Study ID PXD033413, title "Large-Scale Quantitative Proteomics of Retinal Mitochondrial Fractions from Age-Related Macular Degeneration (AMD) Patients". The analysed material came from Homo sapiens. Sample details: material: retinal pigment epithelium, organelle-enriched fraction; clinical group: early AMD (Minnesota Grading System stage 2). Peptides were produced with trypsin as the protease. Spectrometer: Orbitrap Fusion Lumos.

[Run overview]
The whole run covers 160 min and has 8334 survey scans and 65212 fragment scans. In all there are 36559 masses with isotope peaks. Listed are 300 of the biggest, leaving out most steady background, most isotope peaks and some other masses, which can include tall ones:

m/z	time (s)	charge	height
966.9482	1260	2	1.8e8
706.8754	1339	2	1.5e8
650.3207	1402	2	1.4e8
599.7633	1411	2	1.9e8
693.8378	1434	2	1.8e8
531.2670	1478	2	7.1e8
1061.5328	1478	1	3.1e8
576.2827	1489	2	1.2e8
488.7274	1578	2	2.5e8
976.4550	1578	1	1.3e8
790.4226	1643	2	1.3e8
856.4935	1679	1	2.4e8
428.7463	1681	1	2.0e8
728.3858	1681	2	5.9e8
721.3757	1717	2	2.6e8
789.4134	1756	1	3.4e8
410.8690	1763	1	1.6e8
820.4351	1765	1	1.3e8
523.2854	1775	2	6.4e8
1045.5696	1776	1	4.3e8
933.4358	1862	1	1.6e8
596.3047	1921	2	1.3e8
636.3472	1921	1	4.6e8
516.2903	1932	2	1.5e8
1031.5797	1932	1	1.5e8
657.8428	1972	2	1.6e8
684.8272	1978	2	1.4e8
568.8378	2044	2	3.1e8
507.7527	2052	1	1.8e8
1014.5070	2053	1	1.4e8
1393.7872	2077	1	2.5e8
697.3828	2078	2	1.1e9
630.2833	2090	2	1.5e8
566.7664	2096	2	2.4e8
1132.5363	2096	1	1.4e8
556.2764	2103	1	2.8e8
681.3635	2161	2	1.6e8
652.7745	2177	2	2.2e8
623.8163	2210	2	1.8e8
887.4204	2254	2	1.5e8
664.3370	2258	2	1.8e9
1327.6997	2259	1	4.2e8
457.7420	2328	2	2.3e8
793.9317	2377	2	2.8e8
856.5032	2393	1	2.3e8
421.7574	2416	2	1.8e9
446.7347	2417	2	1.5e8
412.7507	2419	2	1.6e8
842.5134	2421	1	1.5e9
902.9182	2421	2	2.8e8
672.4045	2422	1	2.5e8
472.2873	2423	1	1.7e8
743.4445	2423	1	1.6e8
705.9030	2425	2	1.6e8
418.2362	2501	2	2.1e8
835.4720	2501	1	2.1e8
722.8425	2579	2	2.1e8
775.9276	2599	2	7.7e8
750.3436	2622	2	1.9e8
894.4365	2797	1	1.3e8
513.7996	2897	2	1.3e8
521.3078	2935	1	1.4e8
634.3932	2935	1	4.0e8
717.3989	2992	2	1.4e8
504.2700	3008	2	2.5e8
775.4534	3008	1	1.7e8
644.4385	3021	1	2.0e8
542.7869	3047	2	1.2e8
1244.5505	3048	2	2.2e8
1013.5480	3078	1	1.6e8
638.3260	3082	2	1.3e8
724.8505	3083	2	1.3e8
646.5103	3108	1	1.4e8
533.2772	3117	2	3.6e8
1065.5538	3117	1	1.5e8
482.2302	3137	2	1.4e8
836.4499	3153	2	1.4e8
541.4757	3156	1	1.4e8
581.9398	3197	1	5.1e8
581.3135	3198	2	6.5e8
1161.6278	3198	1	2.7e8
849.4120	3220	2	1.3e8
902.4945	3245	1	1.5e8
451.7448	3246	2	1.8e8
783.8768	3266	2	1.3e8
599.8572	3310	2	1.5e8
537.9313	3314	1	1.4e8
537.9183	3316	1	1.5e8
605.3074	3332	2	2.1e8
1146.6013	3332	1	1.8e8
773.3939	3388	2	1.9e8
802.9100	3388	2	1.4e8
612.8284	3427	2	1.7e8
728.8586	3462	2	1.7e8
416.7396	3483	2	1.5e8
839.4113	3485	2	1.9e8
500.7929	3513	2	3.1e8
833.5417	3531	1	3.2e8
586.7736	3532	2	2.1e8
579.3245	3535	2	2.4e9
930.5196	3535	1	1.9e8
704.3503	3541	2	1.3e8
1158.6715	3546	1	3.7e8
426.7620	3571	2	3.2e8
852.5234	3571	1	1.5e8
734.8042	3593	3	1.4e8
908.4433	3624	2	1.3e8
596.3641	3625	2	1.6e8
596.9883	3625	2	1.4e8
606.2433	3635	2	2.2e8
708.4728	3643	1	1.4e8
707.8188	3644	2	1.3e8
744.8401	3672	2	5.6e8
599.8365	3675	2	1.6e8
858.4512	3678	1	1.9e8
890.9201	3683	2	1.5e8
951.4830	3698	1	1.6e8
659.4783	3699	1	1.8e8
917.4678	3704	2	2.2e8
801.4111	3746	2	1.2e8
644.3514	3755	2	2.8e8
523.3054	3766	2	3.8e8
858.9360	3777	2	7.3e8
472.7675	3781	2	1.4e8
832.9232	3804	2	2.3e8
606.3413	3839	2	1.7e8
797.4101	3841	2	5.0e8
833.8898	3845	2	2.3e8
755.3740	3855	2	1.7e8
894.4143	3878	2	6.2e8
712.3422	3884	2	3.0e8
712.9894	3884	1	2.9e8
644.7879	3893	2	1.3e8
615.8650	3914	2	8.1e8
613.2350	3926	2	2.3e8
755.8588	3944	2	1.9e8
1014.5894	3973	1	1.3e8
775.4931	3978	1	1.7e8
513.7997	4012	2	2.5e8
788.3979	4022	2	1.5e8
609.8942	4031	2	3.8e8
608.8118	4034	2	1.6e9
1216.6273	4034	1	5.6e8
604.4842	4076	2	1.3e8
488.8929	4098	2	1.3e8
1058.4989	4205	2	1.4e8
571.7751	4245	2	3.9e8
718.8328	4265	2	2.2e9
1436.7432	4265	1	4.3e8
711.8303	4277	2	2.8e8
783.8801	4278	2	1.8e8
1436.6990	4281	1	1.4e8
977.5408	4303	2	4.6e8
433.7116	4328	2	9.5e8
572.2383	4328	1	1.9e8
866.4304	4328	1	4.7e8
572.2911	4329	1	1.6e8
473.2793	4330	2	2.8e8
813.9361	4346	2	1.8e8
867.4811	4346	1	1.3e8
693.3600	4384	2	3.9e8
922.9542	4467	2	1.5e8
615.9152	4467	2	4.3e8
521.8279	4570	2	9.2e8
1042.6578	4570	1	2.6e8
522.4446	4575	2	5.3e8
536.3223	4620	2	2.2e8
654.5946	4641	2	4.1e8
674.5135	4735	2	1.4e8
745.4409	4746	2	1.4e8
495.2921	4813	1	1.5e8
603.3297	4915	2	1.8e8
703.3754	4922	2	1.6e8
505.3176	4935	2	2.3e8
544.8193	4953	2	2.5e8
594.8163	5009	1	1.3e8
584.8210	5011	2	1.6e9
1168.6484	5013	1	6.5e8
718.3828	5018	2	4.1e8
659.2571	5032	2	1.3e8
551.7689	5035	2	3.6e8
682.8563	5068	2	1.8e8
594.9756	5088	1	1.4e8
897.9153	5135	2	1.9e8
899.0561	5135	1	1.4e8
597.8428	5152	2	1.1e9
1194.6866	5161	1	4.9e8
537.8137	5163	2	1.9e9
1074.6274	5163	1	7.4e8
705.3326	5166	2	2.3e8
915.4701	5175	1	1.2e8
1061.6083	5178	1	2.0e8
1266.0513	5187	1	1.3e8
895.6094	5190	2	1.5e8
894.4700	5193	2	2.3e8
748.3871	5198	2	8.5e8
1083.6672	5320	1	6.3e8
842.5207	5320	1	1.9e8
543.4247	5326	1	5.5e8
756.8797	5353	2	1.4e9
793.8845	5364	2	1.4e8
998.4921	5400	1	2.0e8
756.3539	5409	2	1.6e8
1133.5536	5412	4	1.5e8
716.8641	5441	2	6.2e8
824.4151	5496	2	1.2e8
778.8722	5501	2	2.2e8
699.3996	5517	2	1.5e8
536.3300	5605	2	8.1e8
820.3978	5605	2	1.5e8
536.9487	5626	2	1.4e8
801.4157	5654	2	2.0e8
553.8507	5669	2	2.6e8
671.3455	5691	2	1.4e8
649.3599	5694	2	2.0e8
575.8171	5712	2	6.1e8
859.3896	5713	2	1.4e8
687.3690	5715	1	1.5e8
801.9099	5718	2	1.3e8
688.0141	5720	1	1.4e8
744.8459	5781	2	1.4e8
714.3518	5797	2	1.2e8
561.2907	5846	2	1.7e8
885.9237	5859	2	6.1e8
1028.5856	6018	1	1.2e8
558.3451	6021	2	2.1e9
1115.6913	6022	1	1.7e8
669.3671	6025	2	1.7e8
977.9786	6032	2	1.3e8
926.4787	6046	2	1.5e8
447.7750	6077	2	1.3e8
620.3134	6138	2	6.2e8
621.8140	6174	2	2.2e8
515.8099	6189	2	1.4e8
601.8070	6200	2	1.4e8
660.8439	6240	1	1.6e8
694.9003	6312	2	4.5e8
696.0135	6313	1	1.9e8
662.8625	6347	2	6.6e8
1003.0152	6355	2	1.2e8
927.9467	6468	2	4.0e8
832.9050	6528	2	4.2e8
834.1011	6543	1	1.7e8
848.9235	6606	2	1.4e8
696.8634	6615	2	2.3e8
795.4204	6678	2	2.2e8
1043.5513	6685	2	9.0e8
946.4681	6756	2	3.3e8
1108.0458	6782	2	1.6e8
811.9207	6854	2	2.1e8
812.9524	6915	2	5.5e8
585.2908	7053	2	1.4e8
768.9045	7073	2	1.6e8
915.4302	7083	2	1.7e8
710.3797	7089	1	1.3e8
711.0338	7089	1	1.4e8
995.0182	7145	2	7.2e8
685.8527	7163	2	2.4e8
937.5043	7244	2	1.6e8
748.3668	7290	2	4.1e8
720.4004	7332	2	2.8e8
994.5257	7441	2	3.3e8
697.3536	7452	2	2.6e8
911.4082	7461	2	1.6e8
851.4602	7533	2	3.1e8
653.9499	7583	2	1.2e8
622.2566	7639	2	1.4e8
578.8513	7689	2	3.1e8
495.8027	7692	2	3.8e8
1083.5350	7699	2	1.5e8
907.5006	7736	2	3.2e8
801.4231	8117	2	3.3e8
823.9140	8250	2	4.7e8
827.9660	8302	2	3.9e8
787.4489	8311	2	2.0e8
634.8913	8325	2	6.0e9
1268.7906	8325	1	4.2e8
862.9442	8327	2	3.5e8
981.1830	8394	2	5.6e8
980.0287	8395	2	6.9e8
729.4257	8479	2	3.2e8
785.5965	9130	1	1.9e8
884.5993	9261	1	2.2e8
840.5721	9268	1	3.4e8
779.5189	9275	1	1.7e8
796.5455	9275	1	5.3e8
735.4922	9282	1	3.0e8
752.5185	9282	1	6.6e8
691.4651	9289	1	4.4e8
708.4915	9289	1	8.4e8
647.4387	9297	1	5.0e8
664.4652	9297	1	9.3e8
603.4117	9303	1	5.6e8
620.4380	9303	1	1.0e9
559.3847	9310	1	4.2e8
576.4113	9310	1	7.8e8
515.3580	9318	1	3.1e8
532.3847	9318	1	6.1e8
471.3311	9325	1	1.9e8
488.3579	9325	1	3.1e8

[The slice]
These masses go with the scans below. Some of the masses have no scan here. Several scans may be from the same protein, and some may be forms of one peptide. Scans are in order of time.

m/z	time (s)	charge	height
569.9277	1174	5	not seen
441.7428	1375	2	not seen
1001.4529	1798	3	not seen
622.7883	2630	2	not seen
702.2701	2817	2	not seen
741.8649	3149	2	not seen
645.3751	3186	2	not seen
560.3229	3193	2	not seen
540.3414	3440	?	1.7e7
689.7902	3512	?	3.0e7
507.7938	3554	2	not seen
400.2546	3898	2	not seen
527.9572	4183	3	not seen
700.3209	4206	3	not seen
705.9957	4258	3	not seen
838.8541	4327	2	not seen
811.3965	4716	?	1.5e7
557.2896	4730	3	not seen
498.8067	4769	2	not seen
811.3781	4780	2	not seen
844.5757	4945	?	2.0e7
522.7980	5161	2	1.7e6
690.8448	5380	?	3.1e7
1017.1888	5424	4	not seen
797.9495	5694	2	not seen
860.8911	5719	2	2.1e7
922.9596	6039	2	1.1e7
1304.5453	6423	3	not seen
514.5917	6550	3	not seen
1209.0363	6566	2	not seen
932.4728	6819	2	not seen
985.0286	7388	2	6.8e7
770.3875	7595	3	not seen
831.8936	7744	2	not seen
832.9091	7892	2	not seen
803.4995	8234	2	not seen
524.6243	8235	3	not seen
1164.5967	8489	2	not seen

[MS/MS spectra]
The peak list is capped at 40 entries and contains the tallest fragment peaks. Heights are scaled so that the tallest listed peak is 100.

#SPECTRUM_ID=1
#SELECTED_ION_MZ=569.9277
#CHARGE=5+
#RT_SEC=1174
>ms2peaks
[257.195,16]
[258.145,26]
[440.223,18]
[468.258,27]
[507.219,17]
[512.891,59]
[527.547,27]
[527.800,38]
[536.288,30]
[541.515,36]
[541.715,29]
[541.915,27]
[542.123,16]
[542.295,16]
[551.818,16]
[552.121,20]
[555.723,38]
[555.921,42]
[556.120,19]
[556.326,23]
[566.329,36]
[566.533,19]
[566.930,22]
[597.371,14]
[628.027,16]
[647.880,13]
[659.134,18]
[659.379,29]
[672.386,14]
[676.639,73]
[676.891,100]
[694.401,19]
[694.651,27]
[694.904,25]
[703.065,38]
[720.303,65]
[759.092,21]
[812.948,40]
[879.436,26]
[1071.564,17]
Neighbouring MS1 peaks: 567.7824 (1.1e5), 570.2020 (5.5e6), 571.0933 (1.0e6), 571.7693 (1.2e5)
Likeliest peptide: none found

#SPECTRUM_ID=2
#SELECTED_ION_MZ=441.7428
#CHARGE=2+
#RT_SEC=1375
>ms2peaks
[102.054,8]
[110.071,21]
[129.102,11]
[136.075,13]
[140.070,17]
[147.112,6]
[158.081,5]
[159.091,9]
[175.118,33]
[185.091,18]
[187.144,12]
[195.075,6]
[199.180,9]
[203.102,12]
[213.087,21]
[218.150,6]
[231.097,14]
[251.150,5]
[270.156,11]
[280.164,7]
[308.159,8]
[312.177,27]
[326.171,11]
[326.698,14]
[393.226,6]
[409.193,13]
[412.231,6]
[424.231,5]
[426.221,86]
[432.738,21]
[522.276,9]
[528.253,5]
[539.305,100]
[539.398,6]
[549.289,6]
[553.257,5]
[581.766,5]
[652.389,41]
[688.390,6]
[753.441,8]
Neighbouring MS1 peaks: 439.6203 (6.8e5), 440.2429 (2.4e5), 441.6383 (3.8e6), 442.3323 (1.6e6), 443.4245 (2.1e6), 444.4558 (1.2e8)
Likeliest peptide: ETIINHR, firm
Peak assignments: {"a1": 102.054, "imm(H)": 110.071, "y1": 175.118, "a2": 203.102, "b2-H2O": 213.087, "b2": 231.097, "y4^2": 270.156, "y2": 312.177, "b3-H2O": 326.171, "y5^2": 326.698, "y3-NH3": 409.193, "y3": 426.221, "prec-H2O^2": 432.738, "y4-NH3": 522.276, "y4": 539.305, "y5": 652.389, "y6": 753.441}

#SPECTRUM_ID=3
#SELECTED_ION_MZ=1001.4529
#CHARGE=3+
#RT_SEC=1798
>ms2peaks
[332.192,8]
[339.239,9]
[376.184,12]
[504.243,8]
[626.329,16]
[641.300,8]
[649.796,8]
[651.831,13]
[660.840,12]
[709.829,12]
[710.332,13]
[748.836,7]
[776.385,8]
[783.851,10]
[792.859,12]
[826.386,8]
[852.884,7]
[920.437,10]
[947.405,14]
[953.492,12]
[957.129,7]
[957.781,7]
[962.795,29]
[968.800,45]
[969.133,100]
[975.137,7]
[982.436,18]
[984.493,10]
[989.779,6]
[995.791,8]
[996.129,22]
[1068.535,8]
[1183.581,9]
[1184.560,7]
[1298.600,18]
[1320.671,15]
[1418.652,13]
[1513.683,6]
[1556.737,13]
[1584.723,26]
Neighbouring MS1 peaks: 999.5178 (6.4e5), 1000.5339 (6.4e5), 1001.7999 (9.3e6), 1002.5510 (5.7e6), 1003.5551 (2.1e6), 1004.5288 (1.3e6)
Likeliest peptide: RKPEDVLDDDDAGSAPLKSS[Phospho]GQHQNDK, tentative / RKPEDVLDDDDAGSAPLKS[Phospho]SGQHQNDK, speculative
The peaks do not settle the modification site.
Peak assignments for the leading candidate: {"internal PLK": 339.239, "y3": 376.184, "y4": 504.243, "b5": 626.329, "y5": 641.300, "b11^2": 649.796, "y12-H3PO4^2": 660.840, "y12^2": 709.829, "y12^2 13C": 710.332, "b14-NH3^2": 748.836, "b15-H2O^2": 783.851, "b15^2": 792.859, "y7": 826.386, "y16^2": 852.884, "b8": 953.492, "prec-H3PO4^3": 968.800, "prec-H3PO4^3 13C": 969.133, "y9-H3PO4": 982.436, "prec-NH3^3": 995.791, "prec-NH3^3 13C": 996.129, "b9": 1068.535, "b10": 1183.581, "b11": 1298.600, "y12-H3PO4": 1320.671, "y12": 1418.652, "b14": 1513.683, "b15": 1584.723}

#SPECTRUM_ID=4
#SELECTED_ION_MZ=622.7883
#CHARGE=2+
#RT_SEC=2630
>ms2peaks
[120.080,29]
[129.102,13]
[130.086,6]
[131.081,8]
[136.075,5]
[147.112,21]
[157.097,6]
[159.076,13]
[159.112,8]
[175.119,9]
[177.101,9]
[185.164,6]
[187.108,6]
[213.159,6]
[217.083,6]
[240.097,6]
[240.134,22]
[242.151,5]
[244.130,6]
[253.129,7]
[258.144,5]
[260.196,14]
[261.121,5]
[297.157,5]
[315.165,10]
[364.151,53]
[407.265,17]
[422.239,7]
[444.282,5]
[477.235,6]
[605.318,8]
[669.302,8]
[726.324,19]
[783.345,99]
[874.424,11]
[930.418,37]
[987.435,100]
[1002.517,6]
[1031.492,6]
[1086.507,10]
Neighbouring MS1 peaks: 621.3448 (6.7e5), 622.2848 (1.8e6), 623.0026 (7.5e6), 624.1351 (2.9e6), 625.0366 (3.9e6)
Likeliest peptide: ASVGFGGSC[Carbamidomethyl]FQK, firm
Peak assignments: {"imm(F)": 120.080, "y1-H2O": 129.102, "y1-NH3": 130.086, "a2": 131.081, "y1": 147.112, "internal VG": 157.097, "b2": 159.076, "internal SV-CO": 159.112, "internal SV": 187.108, "b3-H2O": 240.134, "internal SVG": 244.130, "b3": 258.144, "b4-H2O": 297.157, "b4": 315.165, "y3": 422.239, "y5": 669.302, "y6": 726.324, "y7": 783.345, "y8": 930.418, "y9": 987.435, "y10": 1086.507}

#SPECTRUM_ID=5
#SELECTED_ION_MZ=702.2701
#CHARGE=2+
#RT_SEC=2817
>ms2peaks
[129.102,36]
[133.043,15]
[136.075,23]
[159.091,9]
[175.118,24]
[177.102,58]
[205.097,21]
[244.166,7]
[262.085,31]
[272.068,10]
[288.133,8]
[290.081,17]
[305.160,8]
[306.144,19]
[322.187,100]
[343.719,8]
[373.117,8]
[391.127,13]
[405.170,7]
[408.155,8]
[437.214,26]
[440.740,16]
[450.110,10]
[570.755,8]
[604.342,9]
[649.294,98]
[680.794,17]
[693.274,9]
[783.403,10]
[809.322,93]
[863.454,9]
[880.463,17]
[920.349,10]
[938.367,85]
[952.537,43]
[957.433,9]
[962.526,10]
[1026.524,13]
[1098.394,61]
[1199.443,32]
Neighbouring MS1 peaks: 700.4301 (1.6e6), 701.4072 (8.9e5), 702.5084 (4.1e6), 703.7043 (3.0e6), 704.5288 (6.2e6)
Likeliest peptide: GFTC[Carbamidomethyl]EC[Carbamidomethyl]PDDFR, firm
Peak assignments: {"imm(C(cam))": 133.043, "y1": 175.118, "a2": 177.102, "b2": 205.097, "internal TC[Carbamidomethyl]": 262.085, "internal C[Carbamidomethyl]E-H2O": 272.068, "b3-H2O": 288.133, "internal C[Carbamidomethyl]E": 290.081, "y2-NH3": 305.160, "b3": 306.144, "y2": 322.187, "internal C[Carbamidomethyl]PD": 373.117, "internal TC[Carbamidomethyl]E": 391.127, "y6^2": 405.170, "y3": 437.214, "internal C[Carbamidomethyl]EC[Carbamidomethyl]": 450.110, "y5": 649.294, "y6": 809.322, "y7-H2O": 920.349, "y7": 938.367, "y8": 1098.394, "y9": 1199.443}

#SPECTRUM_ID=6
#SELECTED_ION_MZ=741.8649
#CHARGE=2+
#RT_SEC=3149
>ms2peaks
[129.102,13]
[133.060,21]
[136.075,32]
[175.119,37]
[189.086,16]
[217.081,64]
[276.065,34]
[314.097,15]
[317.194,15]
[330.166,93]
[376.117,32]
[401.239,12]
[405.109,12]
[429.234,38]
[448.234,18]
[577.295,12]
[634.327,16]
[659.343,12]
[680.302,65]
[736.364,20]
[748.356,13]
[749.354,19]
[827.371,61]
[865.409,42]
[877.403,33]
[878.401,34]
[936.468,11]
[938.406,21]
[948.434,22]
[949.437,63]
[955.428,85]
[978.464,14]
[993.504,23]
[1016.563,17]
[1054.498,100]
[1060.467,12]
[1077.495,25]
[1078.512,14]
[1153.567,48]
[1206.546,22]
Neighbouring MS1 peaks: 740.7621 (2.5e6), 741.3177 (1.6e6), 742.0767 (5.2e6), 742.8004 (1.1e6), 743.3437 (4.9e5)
Likeliest peptide: no peptide assigned
Several fragments fit a peptide of similar m/z: DC[Carbamidomethyl]EQAENWMAAR, charge 2, m/z 740.80; its peaks: y1 175.119, b2 276.065, y3 317.194, b3 405.109, y4 448.234, y6 748.356, y7 877.403, y8 948.434

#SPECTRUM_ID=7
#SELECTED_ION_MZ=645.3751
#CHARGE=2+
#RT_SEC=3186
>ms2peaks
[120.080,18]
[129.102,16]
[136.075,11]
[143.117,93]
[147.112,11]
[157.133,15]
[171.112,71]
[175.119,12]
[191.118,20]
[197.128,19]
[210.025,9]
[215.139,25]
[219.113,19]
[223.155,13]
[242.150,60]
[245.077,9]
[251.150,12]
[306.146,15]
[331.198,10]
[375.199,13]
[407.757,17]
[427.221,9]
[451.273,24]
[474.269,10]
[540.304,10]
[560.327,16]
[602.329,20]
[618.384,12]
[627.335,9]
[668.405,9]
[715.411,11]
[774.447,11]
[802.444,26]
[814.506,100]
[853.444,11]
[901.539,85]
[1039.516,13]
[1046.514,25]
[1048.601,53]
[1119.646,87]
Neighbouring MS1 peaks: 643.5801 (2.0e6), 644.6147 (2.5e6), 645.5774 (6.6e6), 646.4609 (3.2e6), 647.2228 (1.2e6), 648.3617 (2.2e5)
Likeliest peptide: AVAFSPVTELKK, firm
Peak assignments: {"imm(F)": 120.080, "y1-H2O": 129.102, "a2": 143.117, "y1": 147.112, "b2": 171.112, "internal AF-CO": 191.118, "internal PV": 197.128, "internal AF": 219.113, "b3": 242.150, "internal AFS": 306.146, "y7^2": 407.757, "internal PVTE": 427.221, "y8^2": 451.273, "internal PVTEL": 540.304, "y10^2": 560.327, "y5": 618.384, "y7": 814.506, "y8": 901.539, "y9": 1048.601, "y10": 1119.646}
Another precursor seems to contribute: ELDESLQVAER, charge 2, m/z 644.82; its peaks: y1 175.119, y3 375.199, y4 474.269, y5 602.329, y6 715.411, y7 802.444, y9 1046.514

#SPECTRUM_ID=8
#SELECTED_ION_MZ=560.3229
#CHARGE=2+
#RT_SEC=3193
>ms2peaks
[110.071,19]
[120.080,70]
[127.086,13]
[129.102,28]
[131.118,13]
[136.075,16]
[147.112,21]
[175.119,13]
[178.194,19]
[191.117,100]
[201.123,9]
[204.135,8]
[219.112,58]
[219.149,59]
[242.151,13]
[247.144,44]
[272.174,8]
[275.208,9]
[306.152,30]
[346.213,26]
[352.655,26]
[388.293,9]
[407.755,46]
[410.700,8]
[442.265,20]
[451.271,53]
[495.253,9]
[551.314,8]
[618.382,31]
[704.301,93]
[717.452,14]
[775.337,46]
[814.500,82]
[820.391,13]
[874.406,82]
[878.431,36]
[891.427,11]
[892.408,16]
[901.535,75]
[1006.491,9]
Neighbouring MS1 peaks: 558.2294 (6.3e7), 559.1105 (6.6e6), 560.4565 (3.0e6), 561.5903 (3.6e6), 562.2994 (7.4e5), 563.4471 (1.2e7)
Relative to scan 7, this peptide measures about 170.10 Da lighter. Shared peaks include that scan's y1, y5, y7, y7^2, y8 and y8^2.
Likeliest peptide: AFSPVTELKK, firm
Peak assignments: {"imm(F)": 120.080, "y1-H2O": 129.102, "y1": 147.112, "a2": 191.117, "internal VT": 201.123, "b2": 219.112, "y2": 275.208, "y3": 388.293, "y7^2": 407.755, "y8-H2O^2": 442.265, "y8^2": 451.271, "prec-H2O^2": 551.314, "y5": 618.382, "y6": 717.452, "y7": 814.500, "y8": 901.535}

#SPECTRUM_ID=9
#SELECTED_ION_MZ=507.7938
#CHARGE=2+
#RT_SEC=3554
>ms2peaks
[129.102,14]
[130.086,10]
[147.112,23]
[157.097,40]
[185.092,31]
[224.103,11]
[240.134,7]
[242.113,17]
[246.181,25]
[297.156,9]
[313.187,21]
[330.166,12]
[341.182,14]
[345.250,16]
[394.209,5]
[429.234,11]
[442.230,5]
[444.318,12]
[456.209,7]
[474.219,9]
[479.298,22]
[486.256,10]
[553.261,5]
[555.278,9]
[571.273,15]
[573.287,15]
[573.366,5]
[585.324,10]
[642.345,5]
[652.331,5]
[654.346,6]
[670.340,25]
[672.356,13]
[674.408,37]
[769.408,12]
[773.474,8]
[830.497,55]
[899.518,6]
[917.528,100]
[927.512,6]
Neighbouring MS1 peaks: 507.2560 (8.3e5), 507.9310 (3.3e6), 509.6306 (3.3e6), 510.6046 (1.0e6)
Likeliest peptide: PSGVTEVVVK, firm
Peak assignments: {"y1-H2O": 129.102, "y1-NH3": 130.086, "y1": 147.112, "a2": 157.097, "b2": 185.092, "b3-H2O": 224.103, "b3": 242.113, "y2": 246.181, "a4": 313.187, "internal VTE": 330.166, "b4": 341.182, "y3": 345.250, "internal VTEV": 429.234, "b5": 442.230, "y4": 444.318, "b6-H2O": 553.261, "b6": 571.273, "a7": 642.345, "b7-H2O": 652.331, "b7": 670.340, "y6": 674.408, "b8": 769.408, "y7": 773.474, "y8": 830.497, "y9-H2O": 899.518, "y9": 917.528}

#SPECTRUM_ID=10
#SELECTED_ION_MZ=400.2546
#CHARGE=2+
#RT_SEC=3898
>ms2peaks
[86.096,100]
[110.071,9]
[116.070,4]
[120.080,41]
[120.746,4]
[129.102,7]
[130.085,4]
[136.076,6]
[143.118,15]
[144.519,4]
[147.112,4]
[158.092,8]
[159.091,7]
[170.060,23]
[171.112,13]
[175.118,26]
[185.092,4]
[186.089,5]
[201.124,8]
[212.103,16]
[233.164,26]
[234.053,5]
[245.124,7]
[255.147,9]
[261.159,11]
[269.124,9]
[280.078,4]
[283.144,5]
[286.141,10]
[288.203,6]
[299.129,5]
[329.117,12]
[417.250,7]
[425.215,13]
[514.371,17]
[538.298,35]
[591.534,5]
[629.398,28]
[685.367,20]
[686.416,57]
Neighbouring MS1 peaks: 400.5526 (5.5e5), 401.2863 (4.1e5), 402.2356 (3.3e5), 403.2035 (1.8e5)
Likeliest peptide: IGDILLR, firm
Peak assignments: {"imm(L/I)": 86.096, "a2": 143.118, "y1-NH3": 158.092, "b2": 171.112, "y1": 175.118, "b3": 286.141, "y2": 288.203, "y4": 514.371, "y5": 629.398, "y6": 686.416}

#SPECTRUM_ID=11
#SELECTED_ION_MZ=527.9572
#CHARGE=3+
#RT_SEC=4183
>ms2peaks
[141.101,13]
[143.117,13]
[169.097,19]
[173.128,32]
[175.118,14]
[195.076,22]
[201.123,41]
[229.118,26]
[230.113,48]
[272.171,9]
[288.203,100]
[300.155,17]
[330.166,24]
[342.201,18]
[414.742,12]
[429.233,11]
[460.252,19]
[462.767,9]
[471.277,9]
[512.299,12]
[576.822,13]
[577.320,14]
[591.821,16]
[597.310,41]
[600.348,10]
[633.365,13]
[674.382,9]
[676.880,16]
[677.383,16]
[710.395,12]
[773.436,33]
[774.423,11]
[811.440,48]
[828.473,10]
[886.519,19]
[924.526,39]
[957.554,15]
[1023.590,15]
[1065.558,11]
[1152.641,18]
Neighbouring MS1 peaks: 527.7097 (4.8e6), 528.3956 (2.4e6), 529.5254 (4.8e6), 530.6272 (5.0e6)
Likeliest peptide: TQSIEVLTLHGDIR, firm
Peak assignments: {"internal SI-CO": 173.128, "y1": 175.118, "internal SI": 201.123, "internal EV": 229.118, "b2": 230.113, "y2": 288.203, "internal SIE": 330.166, "internal IEV": 342.201, "internal SIEV": 429.233, "y4": 460.252, "y8^2": 462.767, "y9^2": 512.299, "y10^2": 576.822, "y10^2 13C": 577.320, "y5": 597.310, "y11^2": 633.365, "y12^2": 676.880, "y12^2 13C": 677.383, "y6": 710.395, "y7": 811.440, "y8": 924.526, "y9": 1023.590, "y10": 1152.641}

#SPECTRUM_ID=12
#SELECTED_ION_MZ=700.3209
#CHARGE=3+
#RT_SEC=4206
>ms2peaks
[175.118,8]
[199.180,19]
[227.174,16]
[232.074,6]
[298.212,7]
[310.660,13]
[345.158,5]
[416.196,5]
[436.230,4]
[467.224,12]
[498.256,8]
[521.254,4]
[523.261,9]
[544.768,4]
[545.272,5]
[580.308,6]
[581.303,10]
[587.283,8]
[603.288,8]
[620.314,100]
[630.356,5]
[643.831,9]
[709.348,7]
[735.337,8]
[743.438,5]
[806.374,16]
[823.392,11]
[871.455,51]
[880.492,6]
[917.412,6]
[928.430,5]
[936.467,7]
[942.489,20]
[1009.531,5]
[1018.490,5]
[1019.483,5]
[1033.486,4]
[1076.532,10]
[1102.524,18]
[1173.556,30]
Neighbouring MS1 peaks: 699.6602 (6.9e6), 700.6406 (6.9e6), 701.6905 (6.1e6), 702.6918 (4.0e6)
Likeliest peptide: SELHIENLN[Ammonia-loss]MEADPGQYR, fair
Peak assignments: {"y1": 175.118, "y5^2": 310.660, "b4": 467.224, "y4": 523.261, "b5": 580.308, "y5-NH3": 603.288, "y5": 620.314, "b6": 709.348, "y6": 735.337, "y7": 806.374, "b7": 823.392, "y8-H2O": 917.412, "b8": 936.467, "b9": 1033.486}

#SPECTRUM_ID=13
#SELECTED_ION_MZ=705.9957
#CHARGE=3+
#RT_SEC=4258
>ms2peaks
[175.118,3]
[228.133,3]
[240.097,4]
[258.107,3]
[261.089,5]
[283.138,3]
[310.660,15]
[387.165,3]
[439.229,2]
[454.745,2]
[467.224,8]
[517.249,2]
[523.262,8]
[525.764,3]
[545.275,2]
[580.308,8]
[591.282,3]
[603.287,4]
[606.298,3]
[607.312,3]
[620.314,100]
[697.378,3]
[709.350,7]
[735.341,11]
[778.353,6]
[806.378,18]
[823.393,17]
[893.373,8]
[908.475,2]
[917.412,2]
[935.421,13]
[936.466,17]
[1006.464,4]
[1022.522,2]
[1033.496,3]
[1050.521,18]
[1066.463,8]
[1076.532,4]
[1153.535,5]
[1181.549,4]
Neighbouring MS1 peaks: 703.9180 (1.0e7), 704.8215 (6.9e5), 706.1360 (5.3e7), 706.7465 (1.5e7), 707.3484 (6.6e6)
Likeliest peptide: SELHIENLNMEADPGQYR, firm
Peak assignments: {"y1": 175.118, "internal NL": 228.133, "internal ME": 261.089, "internal PGQ": 283.138, "y5^2": 310.660, "a4": 439.229, "b4": 467.224, "b9-NH3^2": 517.249, "y4": 523.262, "b9^2": 525.764, "b5": 580.308, "b10^2": 591.282, "y5-NH3": 603.287, "y5": 620.314, "b6": 709.350, "y6": 735.341, "y7": 806.378, "b7": 823.393, "y8-H2O": 917.412, "y8": 935.421, "y17-NH3^2": 1006.464, "a9": 1022.522, "b9-NH3": 1033.496, "b9": 1050.521, "y9": 1066.463, "b10": 1181.549}

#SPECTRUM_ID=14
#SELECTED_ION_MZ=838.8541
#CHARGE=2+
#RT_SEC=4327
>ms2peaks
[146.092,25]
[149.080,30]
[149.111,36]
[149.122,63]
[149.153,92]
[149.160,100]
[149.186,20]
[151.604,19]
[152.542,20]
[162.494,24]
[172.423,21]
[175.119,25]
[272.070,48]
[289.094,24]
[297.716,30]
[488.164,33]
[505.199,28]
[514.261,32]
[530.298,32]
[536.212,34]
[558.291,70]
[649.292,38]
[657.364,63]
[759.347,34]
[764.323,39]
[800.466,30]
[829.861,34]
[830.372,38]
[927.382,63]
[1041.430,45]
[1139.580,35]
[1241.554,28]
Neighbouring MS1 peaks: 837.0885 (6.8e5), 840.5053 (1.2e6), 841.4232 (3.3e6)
Likeliest peptide: QC[Carbamidomethyl]FSLNYDLNC[Carbamidomethyl]DK, firm
Peak assignments: {"b2-NH3": 272.070, "b2": 289.094, "y4": 536.212, "y5": 649.292, "y6": 764.323, "prec-H2O^2": 829.861, "y7": 927.382, "y8": 1041.430, "y10": 1241.554}

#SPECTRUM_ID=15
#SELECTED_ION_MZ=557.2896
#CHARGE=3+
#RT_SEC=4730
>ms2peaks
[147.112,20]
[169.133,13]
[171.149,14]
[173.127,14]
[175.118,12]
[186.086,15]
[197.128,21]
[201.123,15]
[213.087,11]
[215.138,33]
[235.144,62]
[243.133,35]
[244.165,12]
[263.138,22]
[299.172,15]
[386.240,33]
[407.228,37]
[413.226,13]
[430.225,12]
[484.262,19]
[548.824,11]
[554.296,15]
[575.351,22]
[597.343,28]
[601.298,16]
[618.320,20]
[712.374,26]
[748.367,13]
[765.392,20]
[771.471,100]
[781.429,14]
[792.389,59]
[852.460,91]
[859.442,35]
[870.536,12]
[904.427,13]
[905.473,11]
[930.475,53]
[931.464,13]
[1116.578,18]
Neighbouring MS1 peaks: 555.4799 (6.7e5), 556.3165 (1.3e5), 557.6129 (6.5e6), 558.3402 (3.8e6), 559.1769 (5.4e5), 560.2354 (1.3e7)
Likeliest peptide: KDFINFISDKEWK, good
Peak assignments: {"y1": 147.112, "b5-NH3": 601.298, "b5": 618.320, "b6-NH3": 748.367, "b6": 765.392, "y6": 792.389, "y7": 905.473}
Another precursor seems to contribute: AGQQGLSVAFDLATHR, charge 3, m/z 557.62; its peaks: y1 175.118, y3 413.226, y4 484.262, y5 597.343, y6 712.374, y7 859.442, y8 930.475, y10 1116.578

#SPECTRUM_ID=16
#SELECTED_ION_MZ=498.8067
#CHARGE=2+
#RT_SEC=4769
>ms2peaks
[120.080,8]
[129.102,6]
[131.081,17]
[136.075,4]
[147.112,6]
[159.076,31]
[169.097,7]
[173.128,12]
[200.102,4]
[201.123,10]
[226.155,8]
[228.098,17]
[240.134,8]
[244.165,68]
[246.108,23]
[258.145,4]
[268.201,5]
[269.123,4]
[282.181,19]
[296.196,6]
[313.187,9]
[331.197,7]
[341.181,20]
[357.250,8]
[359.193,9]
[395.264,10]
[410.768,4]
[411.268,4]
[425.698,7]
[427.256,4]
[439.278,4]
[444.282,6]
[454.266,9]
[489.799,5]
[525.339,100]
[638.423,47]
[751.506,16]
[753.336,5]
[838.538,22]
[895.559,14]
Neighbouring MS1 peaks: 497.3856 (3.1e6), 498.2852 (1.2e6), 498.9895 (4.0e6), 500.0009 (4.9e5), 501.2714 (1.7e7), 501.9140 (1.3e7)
Likeliest peptide: TGSLLPALPK, firm
Peak assignments: {"y1-H2O": 129.102, "a2": 131.081, "y1": 147.112, "b2": 159.076, "internal PA": 169.097, "internal SL-CO": 173.128, "internal SL": 201.123, "y2-H2O": 226.155, "b3-H2O": 228.098, "internal GSL-H2O": 240.134, "y2": 244.165, "b3": 246.108, "internal GSL": 258.145, "internal LPA": 282.181, "a4": 331.197, "b4-H2O": 341.181, "y3": 357.250, "b4": 359.193, "internal LLPA": 395.264, "y8-H2O^2": 410.768, "y9-H2O^2": 439.278, "b5-H2O": 454.266, "prec-H2O^2": 489.799, "y5": 525.339, "y6": 638.423, "y7": 751.506, "y8": 838.538, "y9": 895.559}

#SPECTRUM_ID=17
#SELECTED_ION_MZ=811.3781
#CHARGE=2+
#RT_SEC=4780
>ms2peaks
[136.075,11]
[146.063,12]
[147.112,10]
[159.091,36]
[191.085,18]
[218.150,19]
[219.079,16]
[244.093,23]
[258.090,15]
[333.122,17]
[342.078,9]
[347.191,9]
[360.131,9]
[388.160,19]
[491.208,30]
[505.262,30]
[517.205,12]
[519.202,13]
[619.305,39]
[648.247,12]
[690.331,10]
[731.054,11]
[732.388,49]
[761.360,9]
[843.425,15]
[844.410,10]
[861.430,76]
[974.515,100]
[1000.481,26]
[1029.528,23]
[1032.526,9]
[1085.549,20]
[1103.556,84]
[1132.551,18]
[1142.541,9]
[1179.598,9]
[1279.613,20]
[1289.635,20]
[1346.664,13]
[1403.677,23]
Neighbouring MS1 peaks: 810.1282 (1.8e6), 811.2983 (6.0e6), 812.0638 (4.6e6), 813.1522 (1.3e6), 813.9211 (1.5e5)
Likeliest peptide: MSGGWELELNGTEAK, firm
Peak assignments: {"y1": 147.112, "imm(W)": 159.091, "a2": 191.085, "y2": 218.150, "b2": 219.079, "b3-H2O": 258.090, "b4": 333.122, "y3": 347.191, "internal SGGW": 388.160, "a5": 491.208, "y5": 505.262, "b5": 519.202, "y6": 619.305, "b6": 648.247, "y7": 732.388, "y8-H2O": 843.425, "y8-NH3": 844.410, "y8": 861.430, "y9": 974.515, "y10-H2O": 1085.549, "y10": 1103.556, "y11": 1289.635, "y12": 1346.664, "y13": 1403.677}

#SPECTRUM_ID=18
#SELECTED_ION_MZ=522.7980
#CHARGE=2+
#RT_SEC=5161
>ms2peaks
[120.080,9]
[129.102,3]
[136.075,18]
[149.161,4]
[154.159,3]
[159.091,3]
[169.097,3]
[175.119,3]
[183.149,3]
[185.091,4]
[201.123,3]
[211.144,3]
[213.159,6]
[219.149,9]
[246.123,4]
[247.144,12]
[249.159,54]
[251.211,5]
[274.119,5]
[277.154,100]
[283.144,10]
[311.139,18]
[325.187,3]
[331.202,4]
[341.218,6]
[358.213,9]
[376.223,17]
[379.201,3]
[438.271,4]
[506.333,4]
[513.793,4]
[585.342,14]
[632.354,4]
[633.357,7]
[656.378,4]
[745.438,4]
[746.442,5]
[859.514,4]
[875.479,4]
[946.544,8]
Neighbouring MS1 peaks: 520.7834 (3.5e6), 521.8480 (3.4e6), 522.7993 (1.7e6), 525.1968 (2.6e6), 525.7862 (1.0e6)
Likeliest peptide: QFLAPPMLK, good
Peak assignments: {"imm(F)": 120.080, "y1-H2O": 129.102, "prec-H2O^2": 513.793, "y5": 585.342, "y6": 656.378}

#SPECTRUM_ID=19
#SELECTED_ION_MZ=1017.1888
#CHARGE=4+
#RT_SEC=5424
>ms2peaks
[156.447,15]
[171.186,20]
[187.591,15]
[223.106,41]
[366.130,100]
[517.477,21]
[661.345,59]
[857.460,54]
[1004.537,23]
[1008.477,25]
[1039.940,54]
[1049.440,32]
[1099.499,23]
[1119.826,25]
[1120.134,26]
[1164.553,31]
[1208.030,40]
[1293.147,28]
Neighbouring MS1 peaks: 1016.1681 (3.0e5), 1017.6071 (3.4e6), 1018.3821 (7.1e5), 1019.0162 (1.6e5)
Likeliest peptide: SYDVNIQTGSNAC[Carbamidomethyl]NQPTHPNGDC[Carbamidomethyl]SHFC[Carbamidomethyl]FPVPNFQR, tentative
Peak assignments: {"a2": 223.106, "b3": 366.130, "y5": 661.345, "y7": 857.460, "y8": 1004.537, "y17^2": 1039.940, "y9": 1164.553}

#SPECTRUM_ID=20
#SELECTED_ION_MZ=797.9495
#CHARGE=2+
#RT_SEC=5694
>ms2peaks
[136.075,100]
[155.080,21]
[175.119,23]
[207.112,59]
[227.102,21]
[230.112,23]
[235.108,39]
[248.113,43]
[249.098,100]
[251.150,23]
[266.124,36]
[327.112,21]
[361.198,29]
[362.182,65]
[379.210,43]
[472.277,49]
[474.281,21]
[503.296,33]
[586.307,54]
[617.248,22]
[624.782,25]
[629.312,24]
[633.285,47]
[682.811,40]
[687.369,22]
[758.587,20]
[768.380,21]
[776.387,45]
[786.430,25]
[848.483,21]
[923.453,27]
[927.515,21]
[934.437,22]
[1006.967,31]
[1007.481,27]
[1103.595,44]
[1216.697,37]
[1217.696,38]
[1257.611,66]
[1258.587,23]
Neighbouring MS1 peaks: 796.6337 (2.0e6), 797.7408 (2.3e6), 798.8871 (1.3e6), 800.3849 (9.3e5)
Likeliest peptide: QHIIFGISLNPEVK, good
Peak assignments: {"b2-H2O": 248.113, "b2-NH3": 249.098, "b2": 266.124, "b3-H2O": 361.198, "b3-NH3": 362.182, "b3": 379.210, "y4": 472.277, "b4-H2O": 474.281, "y7": 786.430, "y10": 1103.595, "y11": 1216.697, "y11 13C": 1217.696}

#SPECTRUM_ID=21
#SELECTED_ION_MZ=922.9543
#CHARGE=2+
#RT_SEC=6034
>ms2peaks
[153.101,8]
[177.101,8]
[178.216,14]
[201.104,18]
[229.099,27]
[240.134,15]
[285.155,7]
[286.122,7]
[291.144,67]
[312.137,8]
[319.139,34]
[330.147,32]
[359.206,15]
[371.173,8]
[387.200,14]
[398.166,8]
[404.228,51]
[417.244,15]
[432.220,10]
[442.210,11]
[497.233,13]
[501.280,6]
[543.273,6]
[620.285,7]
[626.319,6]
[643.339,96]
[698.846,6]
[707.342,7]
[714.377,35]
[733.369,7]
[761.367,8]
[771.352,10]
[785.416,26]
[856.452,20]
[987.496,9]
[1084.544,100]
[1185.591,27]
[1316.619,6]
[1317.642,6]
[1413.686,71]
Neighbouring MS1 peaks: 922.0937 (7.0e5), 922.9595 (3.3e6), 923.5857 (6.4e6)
Likeliest peptide: GGGFLPMTPMAAAPEGNVK, firm
Peak assignments: {"internal PM-CO": 201.104, "internal PM": 229.099, "internal AAP": 240.134, "a4": 291.144, "internal PMT-H2O": 312.137, "b4": 319.139, "internal PMT": 330.147, "internal PMAA": 371.173, "internal PEGN": 398.166, "a5": 404.228, "y4": 417.244, "b5": 432.220, "internal PMAAA": 442.210, "internal PEGNV": 497.233, "y6-NH3": 626.319, "y6": 643.339, "y14^2": 707.342, "y7": 714.377, "a8": 733.369, "b8": 761.367, "y8": 785.416, "y9": 856.452, "y10": 987.496, "y11": 1084.544, "y12": 1185.591, "y13": 1316.619, "y14": 1413.686}

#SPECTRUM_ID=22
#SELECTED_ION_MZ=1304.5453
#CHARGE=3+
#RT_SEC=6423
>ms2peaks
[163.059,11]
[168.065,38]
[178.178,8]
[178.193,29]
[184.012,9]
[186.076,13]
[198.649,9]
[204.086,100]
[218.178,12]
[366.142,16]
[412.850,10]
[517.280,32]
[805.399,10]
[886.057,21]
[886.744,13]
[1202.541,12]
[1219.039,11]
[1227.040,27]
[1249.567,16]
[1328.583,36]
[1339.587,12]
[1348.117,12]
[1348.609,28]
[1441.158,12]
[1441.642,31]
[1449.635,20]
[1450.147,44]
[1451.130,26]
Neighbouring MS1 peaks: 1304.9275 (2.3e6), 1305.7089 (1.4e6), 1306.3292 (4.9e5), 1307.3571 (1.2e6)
Likeliest peptide: unknown

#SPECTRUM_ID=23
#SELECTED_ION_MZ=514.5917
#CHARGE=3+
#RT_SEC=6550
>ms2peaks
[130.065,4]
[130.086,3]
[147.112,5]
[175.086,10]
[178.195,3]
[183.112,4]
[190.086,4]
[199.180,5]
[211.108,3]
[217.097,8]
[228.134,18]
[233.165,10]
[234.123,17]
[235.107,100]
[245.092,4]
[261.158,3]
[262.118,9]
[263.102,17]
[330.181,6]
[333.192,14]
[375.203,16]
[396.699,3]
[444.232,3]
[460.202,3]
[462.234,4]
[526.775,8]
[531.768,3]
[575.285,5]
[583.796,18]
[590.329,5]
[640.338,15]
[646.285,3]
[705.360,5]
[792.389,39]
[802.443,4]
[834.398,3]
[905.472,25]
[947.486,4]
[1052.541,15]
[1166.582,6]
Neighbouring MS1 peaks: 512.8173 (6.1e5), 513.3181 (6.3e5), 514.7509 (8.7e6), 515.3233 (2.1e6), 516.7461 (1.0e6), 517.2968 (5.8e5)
Relative to scan 15, this peptide measures about 128.09 Da lighter. The peaks in common include scan 15's y1, y6 and y7.
Likeliest peptide: DFINFISDKEWK, firm
Peak assignments: {"y1-NH3": 130.086, "y1": 147.112, "internal IN": 228.134, "internal FI-CO": 233.165, "internal NF-CO": 234.123, "a2": 235.107, "b2-H2O": 245.092, "internal FI": 261.158, "internal NF": 262.118, "b2": 263.102, "y2": 333.192, "internal FIN": 375.203, "y6^2": 396.699, "internal SDKE": 460.202, "y3": 462.234, "y8^2": 526.775, "b9-H2O^2": 531.768, "y9-NH3^2": 575.285, "y9^2": 583.796, "y4": 590.329, "y10^2": 640.338, "y5": 705.360, "y6": 792.389, "y7": 905.472, "y8": 1052.541, "y9": 1166.582}

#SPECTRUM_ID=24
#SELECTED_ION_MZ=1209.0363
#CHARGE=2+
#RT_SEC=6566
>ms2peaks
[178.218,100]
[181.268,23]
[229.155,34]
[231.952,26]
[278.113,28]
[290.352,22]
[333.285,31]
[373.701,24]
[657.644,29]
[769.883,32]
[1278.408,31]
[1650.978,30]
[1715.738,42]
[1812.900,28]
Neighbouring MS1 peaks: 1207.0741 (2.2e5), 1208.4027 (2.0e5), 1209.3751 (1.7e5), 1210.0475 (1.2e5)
Likeliest peptide: NYDPVLPPMPEDIDDEEDSVK, tentative
Peak assignments: {"y2-NH3": 229.155, "b2": 278.113, "y15": 1715.738}

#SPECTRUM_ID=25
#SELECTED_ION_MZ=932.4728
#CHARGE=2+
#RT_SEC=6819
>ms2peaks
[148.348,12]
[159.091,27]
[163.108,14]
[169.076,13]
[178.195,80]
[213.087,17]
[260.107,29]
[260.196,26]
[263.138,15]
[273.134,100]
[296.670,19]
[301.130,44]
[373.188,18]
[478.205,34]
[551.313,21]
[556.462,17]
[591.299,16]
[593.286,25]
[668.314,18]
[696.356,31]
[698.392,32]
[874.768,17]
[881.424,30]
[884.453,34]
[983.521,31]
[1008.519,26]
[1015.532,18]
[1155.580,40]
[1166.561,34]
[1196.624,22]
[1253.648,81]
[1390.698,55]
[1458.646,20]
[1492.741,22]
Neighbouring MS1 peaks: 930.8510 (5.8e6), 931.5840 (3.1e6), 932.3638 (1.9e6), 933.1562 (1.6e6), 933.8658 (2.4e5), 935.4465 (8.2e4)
Likeliest peptide: GAMLTHGNVVADFSGFLK, firm
Peak assignments: {"b3": 260.107, "y2": 260.196, "b4": 373.188, "y5": 551.313, "b6-H2O": 593.286, "b7": 668.314, "y6": 698.392, "b9": 881.424, "y8": 884.453, "y9": 983.521, "b12": 1166.561, "y11": 1196.624, "y12": 1253.648, "y13": 1390.698}

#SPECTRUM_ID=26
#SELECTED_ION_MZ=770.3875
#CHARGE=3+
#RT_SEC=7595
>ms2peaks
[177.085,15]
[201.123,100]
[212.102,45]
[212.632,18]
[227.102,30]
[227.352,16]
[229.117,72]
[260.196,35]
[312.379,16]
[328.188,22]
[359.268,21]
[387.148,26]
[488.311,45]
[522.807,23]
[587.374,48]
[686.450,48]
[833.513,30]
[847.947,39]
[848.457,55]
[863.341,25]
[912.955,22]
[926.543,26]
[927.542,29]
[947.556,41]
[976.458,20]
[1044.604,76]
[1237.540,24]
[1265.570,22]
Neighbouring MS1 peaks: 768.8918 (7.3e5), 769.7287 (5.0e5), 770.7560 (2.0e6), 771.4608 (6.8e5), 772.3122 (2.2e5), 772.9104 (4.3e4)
Likeliest peptide: VEEQEPELTSTPNFVVEVIK plus a sodium ion in place of a proton (+21.982 Da), site not determined, good
Peak assignments: {"a2": 201.123, "internal PN": 212.102, "internal EP": 227.102, "b2": 229.117, "y2": 260.196, "internal VVE": 328.188, "y3": 359.268, "internal EEQ": 387.148, "y4": 488.311, "y9^2": 522.807, "y5": 587.374, "y6": 686.450, "y7": 833.513, "y15^2": 847.947, "b7": 863.341, "y8": 947.556, "y9": 1044.604, "b11": 1265.570}

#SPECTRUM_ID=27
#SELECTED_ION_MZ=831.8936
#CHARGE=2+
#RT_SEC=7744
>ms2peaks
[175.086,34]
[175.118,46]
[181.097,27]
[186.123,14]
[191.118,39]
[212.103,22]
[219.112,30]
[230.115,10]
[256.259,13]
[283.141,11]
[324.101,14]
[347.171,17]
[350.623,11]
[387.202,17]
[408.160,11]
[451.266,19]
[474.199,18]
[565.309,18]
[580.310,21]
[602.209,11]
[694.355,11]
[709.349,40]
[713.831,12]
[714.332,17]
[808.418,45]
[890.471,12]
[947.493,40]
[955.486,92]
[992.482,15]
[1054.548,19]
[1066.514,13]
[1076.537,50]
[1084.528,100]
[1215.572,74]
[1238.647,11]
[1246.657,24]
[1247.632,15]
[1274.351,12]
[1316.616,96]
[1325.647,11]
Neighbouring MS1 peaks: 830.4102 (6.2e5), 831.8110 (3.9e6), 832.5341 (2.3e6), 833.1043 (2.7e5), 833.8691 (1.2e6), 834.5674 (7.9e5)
Likeliest peptide: FAQTMEFVEEYLR, firm
Peak assignments: {"y1": 175.118, "a2": 191.118, "internal QT-H2O": 212.103, "b2": 219.112, "internal QT": 230.115, "b3": 347.171, "internal MEF": 408.160, "y3": 451.266, "y4": 580.310, "y5": 709.349, "y11-H2O^2": 713.831, "y11-NH3^2": 714.332, "y6": 808.418, "y7": 955.486, "y8-H2O": 1066.514, "y8": 1084.528, "y9": 1215.572, "y10": 1316.616}

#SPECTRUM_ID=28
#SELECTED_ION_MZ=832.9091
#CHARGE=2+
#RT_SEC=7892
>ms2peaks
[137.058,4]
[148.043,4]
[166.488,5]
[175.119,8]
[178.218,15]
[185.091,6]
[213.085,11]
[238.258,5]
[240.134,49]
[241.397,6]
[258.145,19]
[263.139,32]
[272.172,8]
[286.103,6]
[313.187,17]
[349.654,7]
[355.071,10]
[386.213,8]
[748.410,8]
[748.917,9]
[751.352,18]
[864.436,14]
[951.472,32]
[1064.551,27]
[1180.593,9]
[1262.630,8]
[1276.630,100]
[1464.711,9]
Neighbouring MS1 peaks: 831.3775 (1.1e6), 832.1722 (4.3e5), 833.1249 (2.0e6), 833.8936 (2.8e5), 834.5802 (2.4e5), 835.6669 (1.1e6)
Likeliest peptide: LSGMPDLSLSFMNPR, firm
Peak assignments: {"y1": 175.119, "internal PD-CO": 185.091, "internal PD": 213.085, "b3-H2O": 240.134, "b3": 258.145, "y2": 272.172, "y3": 386.213, "y6": 751.352, "y7": 864.436, "y8": 951.472, "y9": 1064.551, "y11": 1276.630, "y13": 1464.711}

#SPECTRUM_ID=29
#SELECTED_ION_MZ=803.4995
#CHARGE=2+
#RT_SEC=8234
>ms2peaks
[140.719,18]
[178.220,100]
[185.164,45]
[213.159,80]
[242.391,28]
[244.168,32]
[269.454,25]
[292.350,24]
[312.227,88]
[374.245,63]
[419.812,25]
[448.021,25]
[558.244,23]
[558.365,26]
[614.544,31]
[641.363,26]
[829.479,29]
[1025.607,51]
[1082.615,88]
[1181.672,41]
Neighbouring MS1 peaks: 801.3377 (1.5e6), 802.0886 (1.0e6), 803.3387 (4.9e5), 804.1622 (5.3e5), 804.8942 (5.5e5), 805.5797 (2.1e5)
Likeliest peptide: LVVLVGPVGVGLNELK, good
Peak assignments: {"a2": 185.164, "b2": 213.159, "b3": 312.227, "y8": 829.479, "y10": 1025.607, "y11": 1082.615, "y12": 1181.672}

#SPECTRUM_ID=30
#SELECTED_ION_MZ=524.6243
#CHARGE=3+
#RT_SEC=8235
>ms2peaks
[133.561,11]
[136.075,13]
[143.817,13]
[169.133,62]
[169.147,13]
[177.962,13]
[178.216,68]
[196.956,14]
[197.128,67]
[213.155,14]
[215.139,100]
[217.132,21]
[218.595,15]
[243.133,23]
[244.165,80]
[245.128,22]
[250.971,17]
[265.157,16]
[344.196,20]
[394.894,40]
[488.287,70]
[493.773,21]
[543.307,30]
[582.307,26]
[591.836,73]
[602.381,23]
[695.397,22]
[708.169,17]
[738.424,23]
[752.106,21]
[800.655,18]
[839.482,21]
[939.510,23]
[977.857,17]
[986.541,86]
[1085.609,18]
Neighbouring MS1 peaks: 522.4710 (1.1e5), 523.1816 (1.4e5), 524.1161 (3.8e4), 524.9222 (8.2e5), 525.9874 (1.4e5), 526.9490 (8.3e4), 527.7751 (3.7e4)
Likeliest peptide: ELFPVFTHLPFPK, firm
Peak assignments: {"internal PV-CO": 169.133, "internal PV": 197.128, "a2": 215.139, "internal FP-CO": 217.132, "b2": 243.133, "y2": 244.165, "internal FP": 245.128, "internal FPV": 344.196, "y10^3": 394.894, "y4": 488.287, "y8^2": 493.773, "y9^2": 543.307, "b10-H2O^2": 582.307, "y10^2": 591.836, "y6": 738.424, "y7": 839.482, "y8": 986.541, "y9": 1085.609}

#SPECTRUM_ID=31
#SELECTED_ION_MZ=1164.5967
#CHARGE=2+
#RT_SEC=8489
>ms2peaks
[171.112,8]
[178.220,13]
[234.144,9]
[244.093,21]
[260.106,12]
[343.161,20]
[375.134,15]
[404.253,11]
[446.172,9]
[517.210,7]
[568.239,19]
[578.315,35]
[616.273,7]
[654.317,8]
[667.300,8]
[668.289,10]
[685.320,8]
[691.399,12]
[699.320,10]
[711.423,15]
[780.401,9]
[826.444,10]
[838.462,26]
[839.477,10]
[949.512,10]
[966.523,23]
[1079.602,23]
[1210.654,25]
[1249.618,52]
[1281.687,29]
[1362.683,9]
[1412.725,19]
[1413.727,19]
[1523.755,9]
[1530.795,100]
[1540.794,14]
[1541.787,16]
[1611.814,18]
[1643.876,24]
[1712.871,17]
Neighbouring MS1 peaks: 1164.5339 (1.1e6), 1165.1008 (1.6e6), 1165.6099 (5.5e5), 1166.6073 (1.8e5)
Likeliest peptide: ENVQDVLPALPNPDDYFLLR, good
Peak assignments: {"b2": 244.093, "b3": 343.161, "b5-H2O": 568.239, "b6-H2O": 667.300, "b6-NH3": 668.289, "b6": 685.320, "y5": 711.423, "y6": 826.444, "y10": 1249.618, "y13": 1530.795, "y14": 1643.876}
Another precursor seems to contribute: VAMQDATAQMAMLQFISSGLSK, charge 2, m/z 1164.57; its peaks: b2 171.112, y2 234.144, y4 404.253, y6 578.315, b6 616.273, y7 691.399, y8 838.462, y9 966.523, y10 1079.602, y11 1210.654, y12 1281.687, y13 1412.725, y14 1540.794, y15 1611.814, y16 1712.871

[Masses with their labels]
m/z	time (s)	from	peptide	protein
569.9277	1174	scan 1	unknown	-
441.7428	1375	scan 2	ETIINHR	LRP2
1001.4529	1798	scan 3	RKPEDVLDDDDAGSAPLKSS[Phospho]GQHQNDK (site uncertain)	BSG
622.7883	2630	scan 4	ASVGFGGSC[Carbamidomethyl]FQK	UGDH
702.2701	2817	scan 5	GFTC[Carbamidomethyl]EC[Carbamidomethyl]PDDFR	LRP2
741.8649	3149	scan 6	unknown	-
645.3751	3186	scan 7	AVAFSPVTELKK	PFKL
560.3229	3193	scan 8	AFSPVTELKK	PFKL
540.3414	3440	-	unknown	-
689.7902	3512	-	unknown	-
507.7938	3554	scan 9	PSGVTEVVVK	CLU
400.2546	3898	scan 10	IGDILLR	FARP2
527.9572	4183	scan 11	TQSIEVLTLHGDIR	LRP2
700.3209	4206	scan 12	SELHIENLN[Ammonia-loss]MEADPGQYR (uncertain)	BSG, if the peptide is right
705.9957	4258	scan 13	SELHIENLNMEADPGQYR	BSG
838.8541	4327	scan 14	QC[Carbamidomethyl]FSLNYDLNC[Carbamidomethyl]DK	MFN2
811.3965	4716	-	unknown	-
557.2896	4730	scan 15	KDFINFISDKEWK	TMX1
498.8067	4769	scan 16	TGSLLPALPK	LRP2
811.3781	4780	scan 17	MSGGWELELNGTEAK	C1QBP
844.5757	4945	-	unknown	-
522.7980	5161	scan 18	QFLAPPMLK	SHANK2
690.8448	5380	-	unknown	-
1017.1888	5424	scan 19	SYDVNIQTGSNAC[Carbamidomethyl]NQPTHPNGDC[Carbamidomethyl]SHFC[Carbamidomethyl]FPVPNFQR (uncertain)	LRP2, if the peptide is right
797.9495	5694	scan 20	QHIIFGISLNPEVK	LRP2
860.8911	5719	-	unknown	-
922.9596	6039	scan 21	GGGFLPMTPMAAAPEGNVK	ITPR1
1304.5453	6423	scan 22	unknown	-
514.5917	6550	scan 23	DFINFISDKEWK	TMX1
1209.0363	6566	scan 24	NYDPVLPPMPEDIDDEEDSVK (uncertain)	MPP7, if the peptide is right
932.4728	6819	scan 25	GAMLTHGNVVADFSGFLK	ACSL6
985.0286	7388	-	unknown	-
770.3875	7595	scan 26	VEEQEPELTSTPNFVVEVIK and a sodium ion in place of a proton (+21.982 Da), position not fixed by the fragments	C1QBP
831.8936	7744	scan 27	FAQTMEFVEEYLR	ITPR1
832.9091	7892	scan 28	LSGMPDLSLSFMNPR	AP3M1
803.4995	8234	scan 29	LVVLVGPVGVGLNELK	MPP7
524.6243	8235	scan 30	ELFPVFTHLPFPK	C6orf89
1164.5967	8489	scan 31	ENVQDVLPALPNPDDYFLLR	SEC14L2 (or a close relative)

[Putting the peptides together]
- Scans 2, 5, 11, 16 and 20: 5 peptides of Low-density lipoprotein receptor-related protein 2 (LRP2, P98164). These scans cover residues 1753-1766, 1842-1855, 3262-3268, 3488-3498 and 4451-4460 of its 4655 residues. Scan 19 may belong here too.
- Scans 3 and 13: 2 peptides of Basigin (BSG, P35613). These scans cover residues 283-300 and 349-375 of its 385 residues. Scan 12 may belong here too.
- Scans 7 and 8: 2 peptides of ATP-dependent 6-phosphofructokinase, liver type (PFKL, P17858). These scans cover residues 716-727 of its 780 residues.
- Scans 15 and 23: 2 peptides of Thioredoxin-related transmembrane protein 1 (TMX1, Q9H3N1). These scans cover residues 121-133 of its 280 residues.
- Scans 17 and 26: 2 peptides of Complement component 1 Q subcomponent-binding protein, mitochondrial (C1QBP, Q07021). These scans cover residues 105-119 and 155-174 of its 282 residues.
- Scans 21 and 27: 2 peptides of Inositol 1,4,5-trisphosphate-gated calcium channel ITPR1 (ITPR1, Q14643). These scans cover residues 834-846 and 948-966 of its 2758 residues.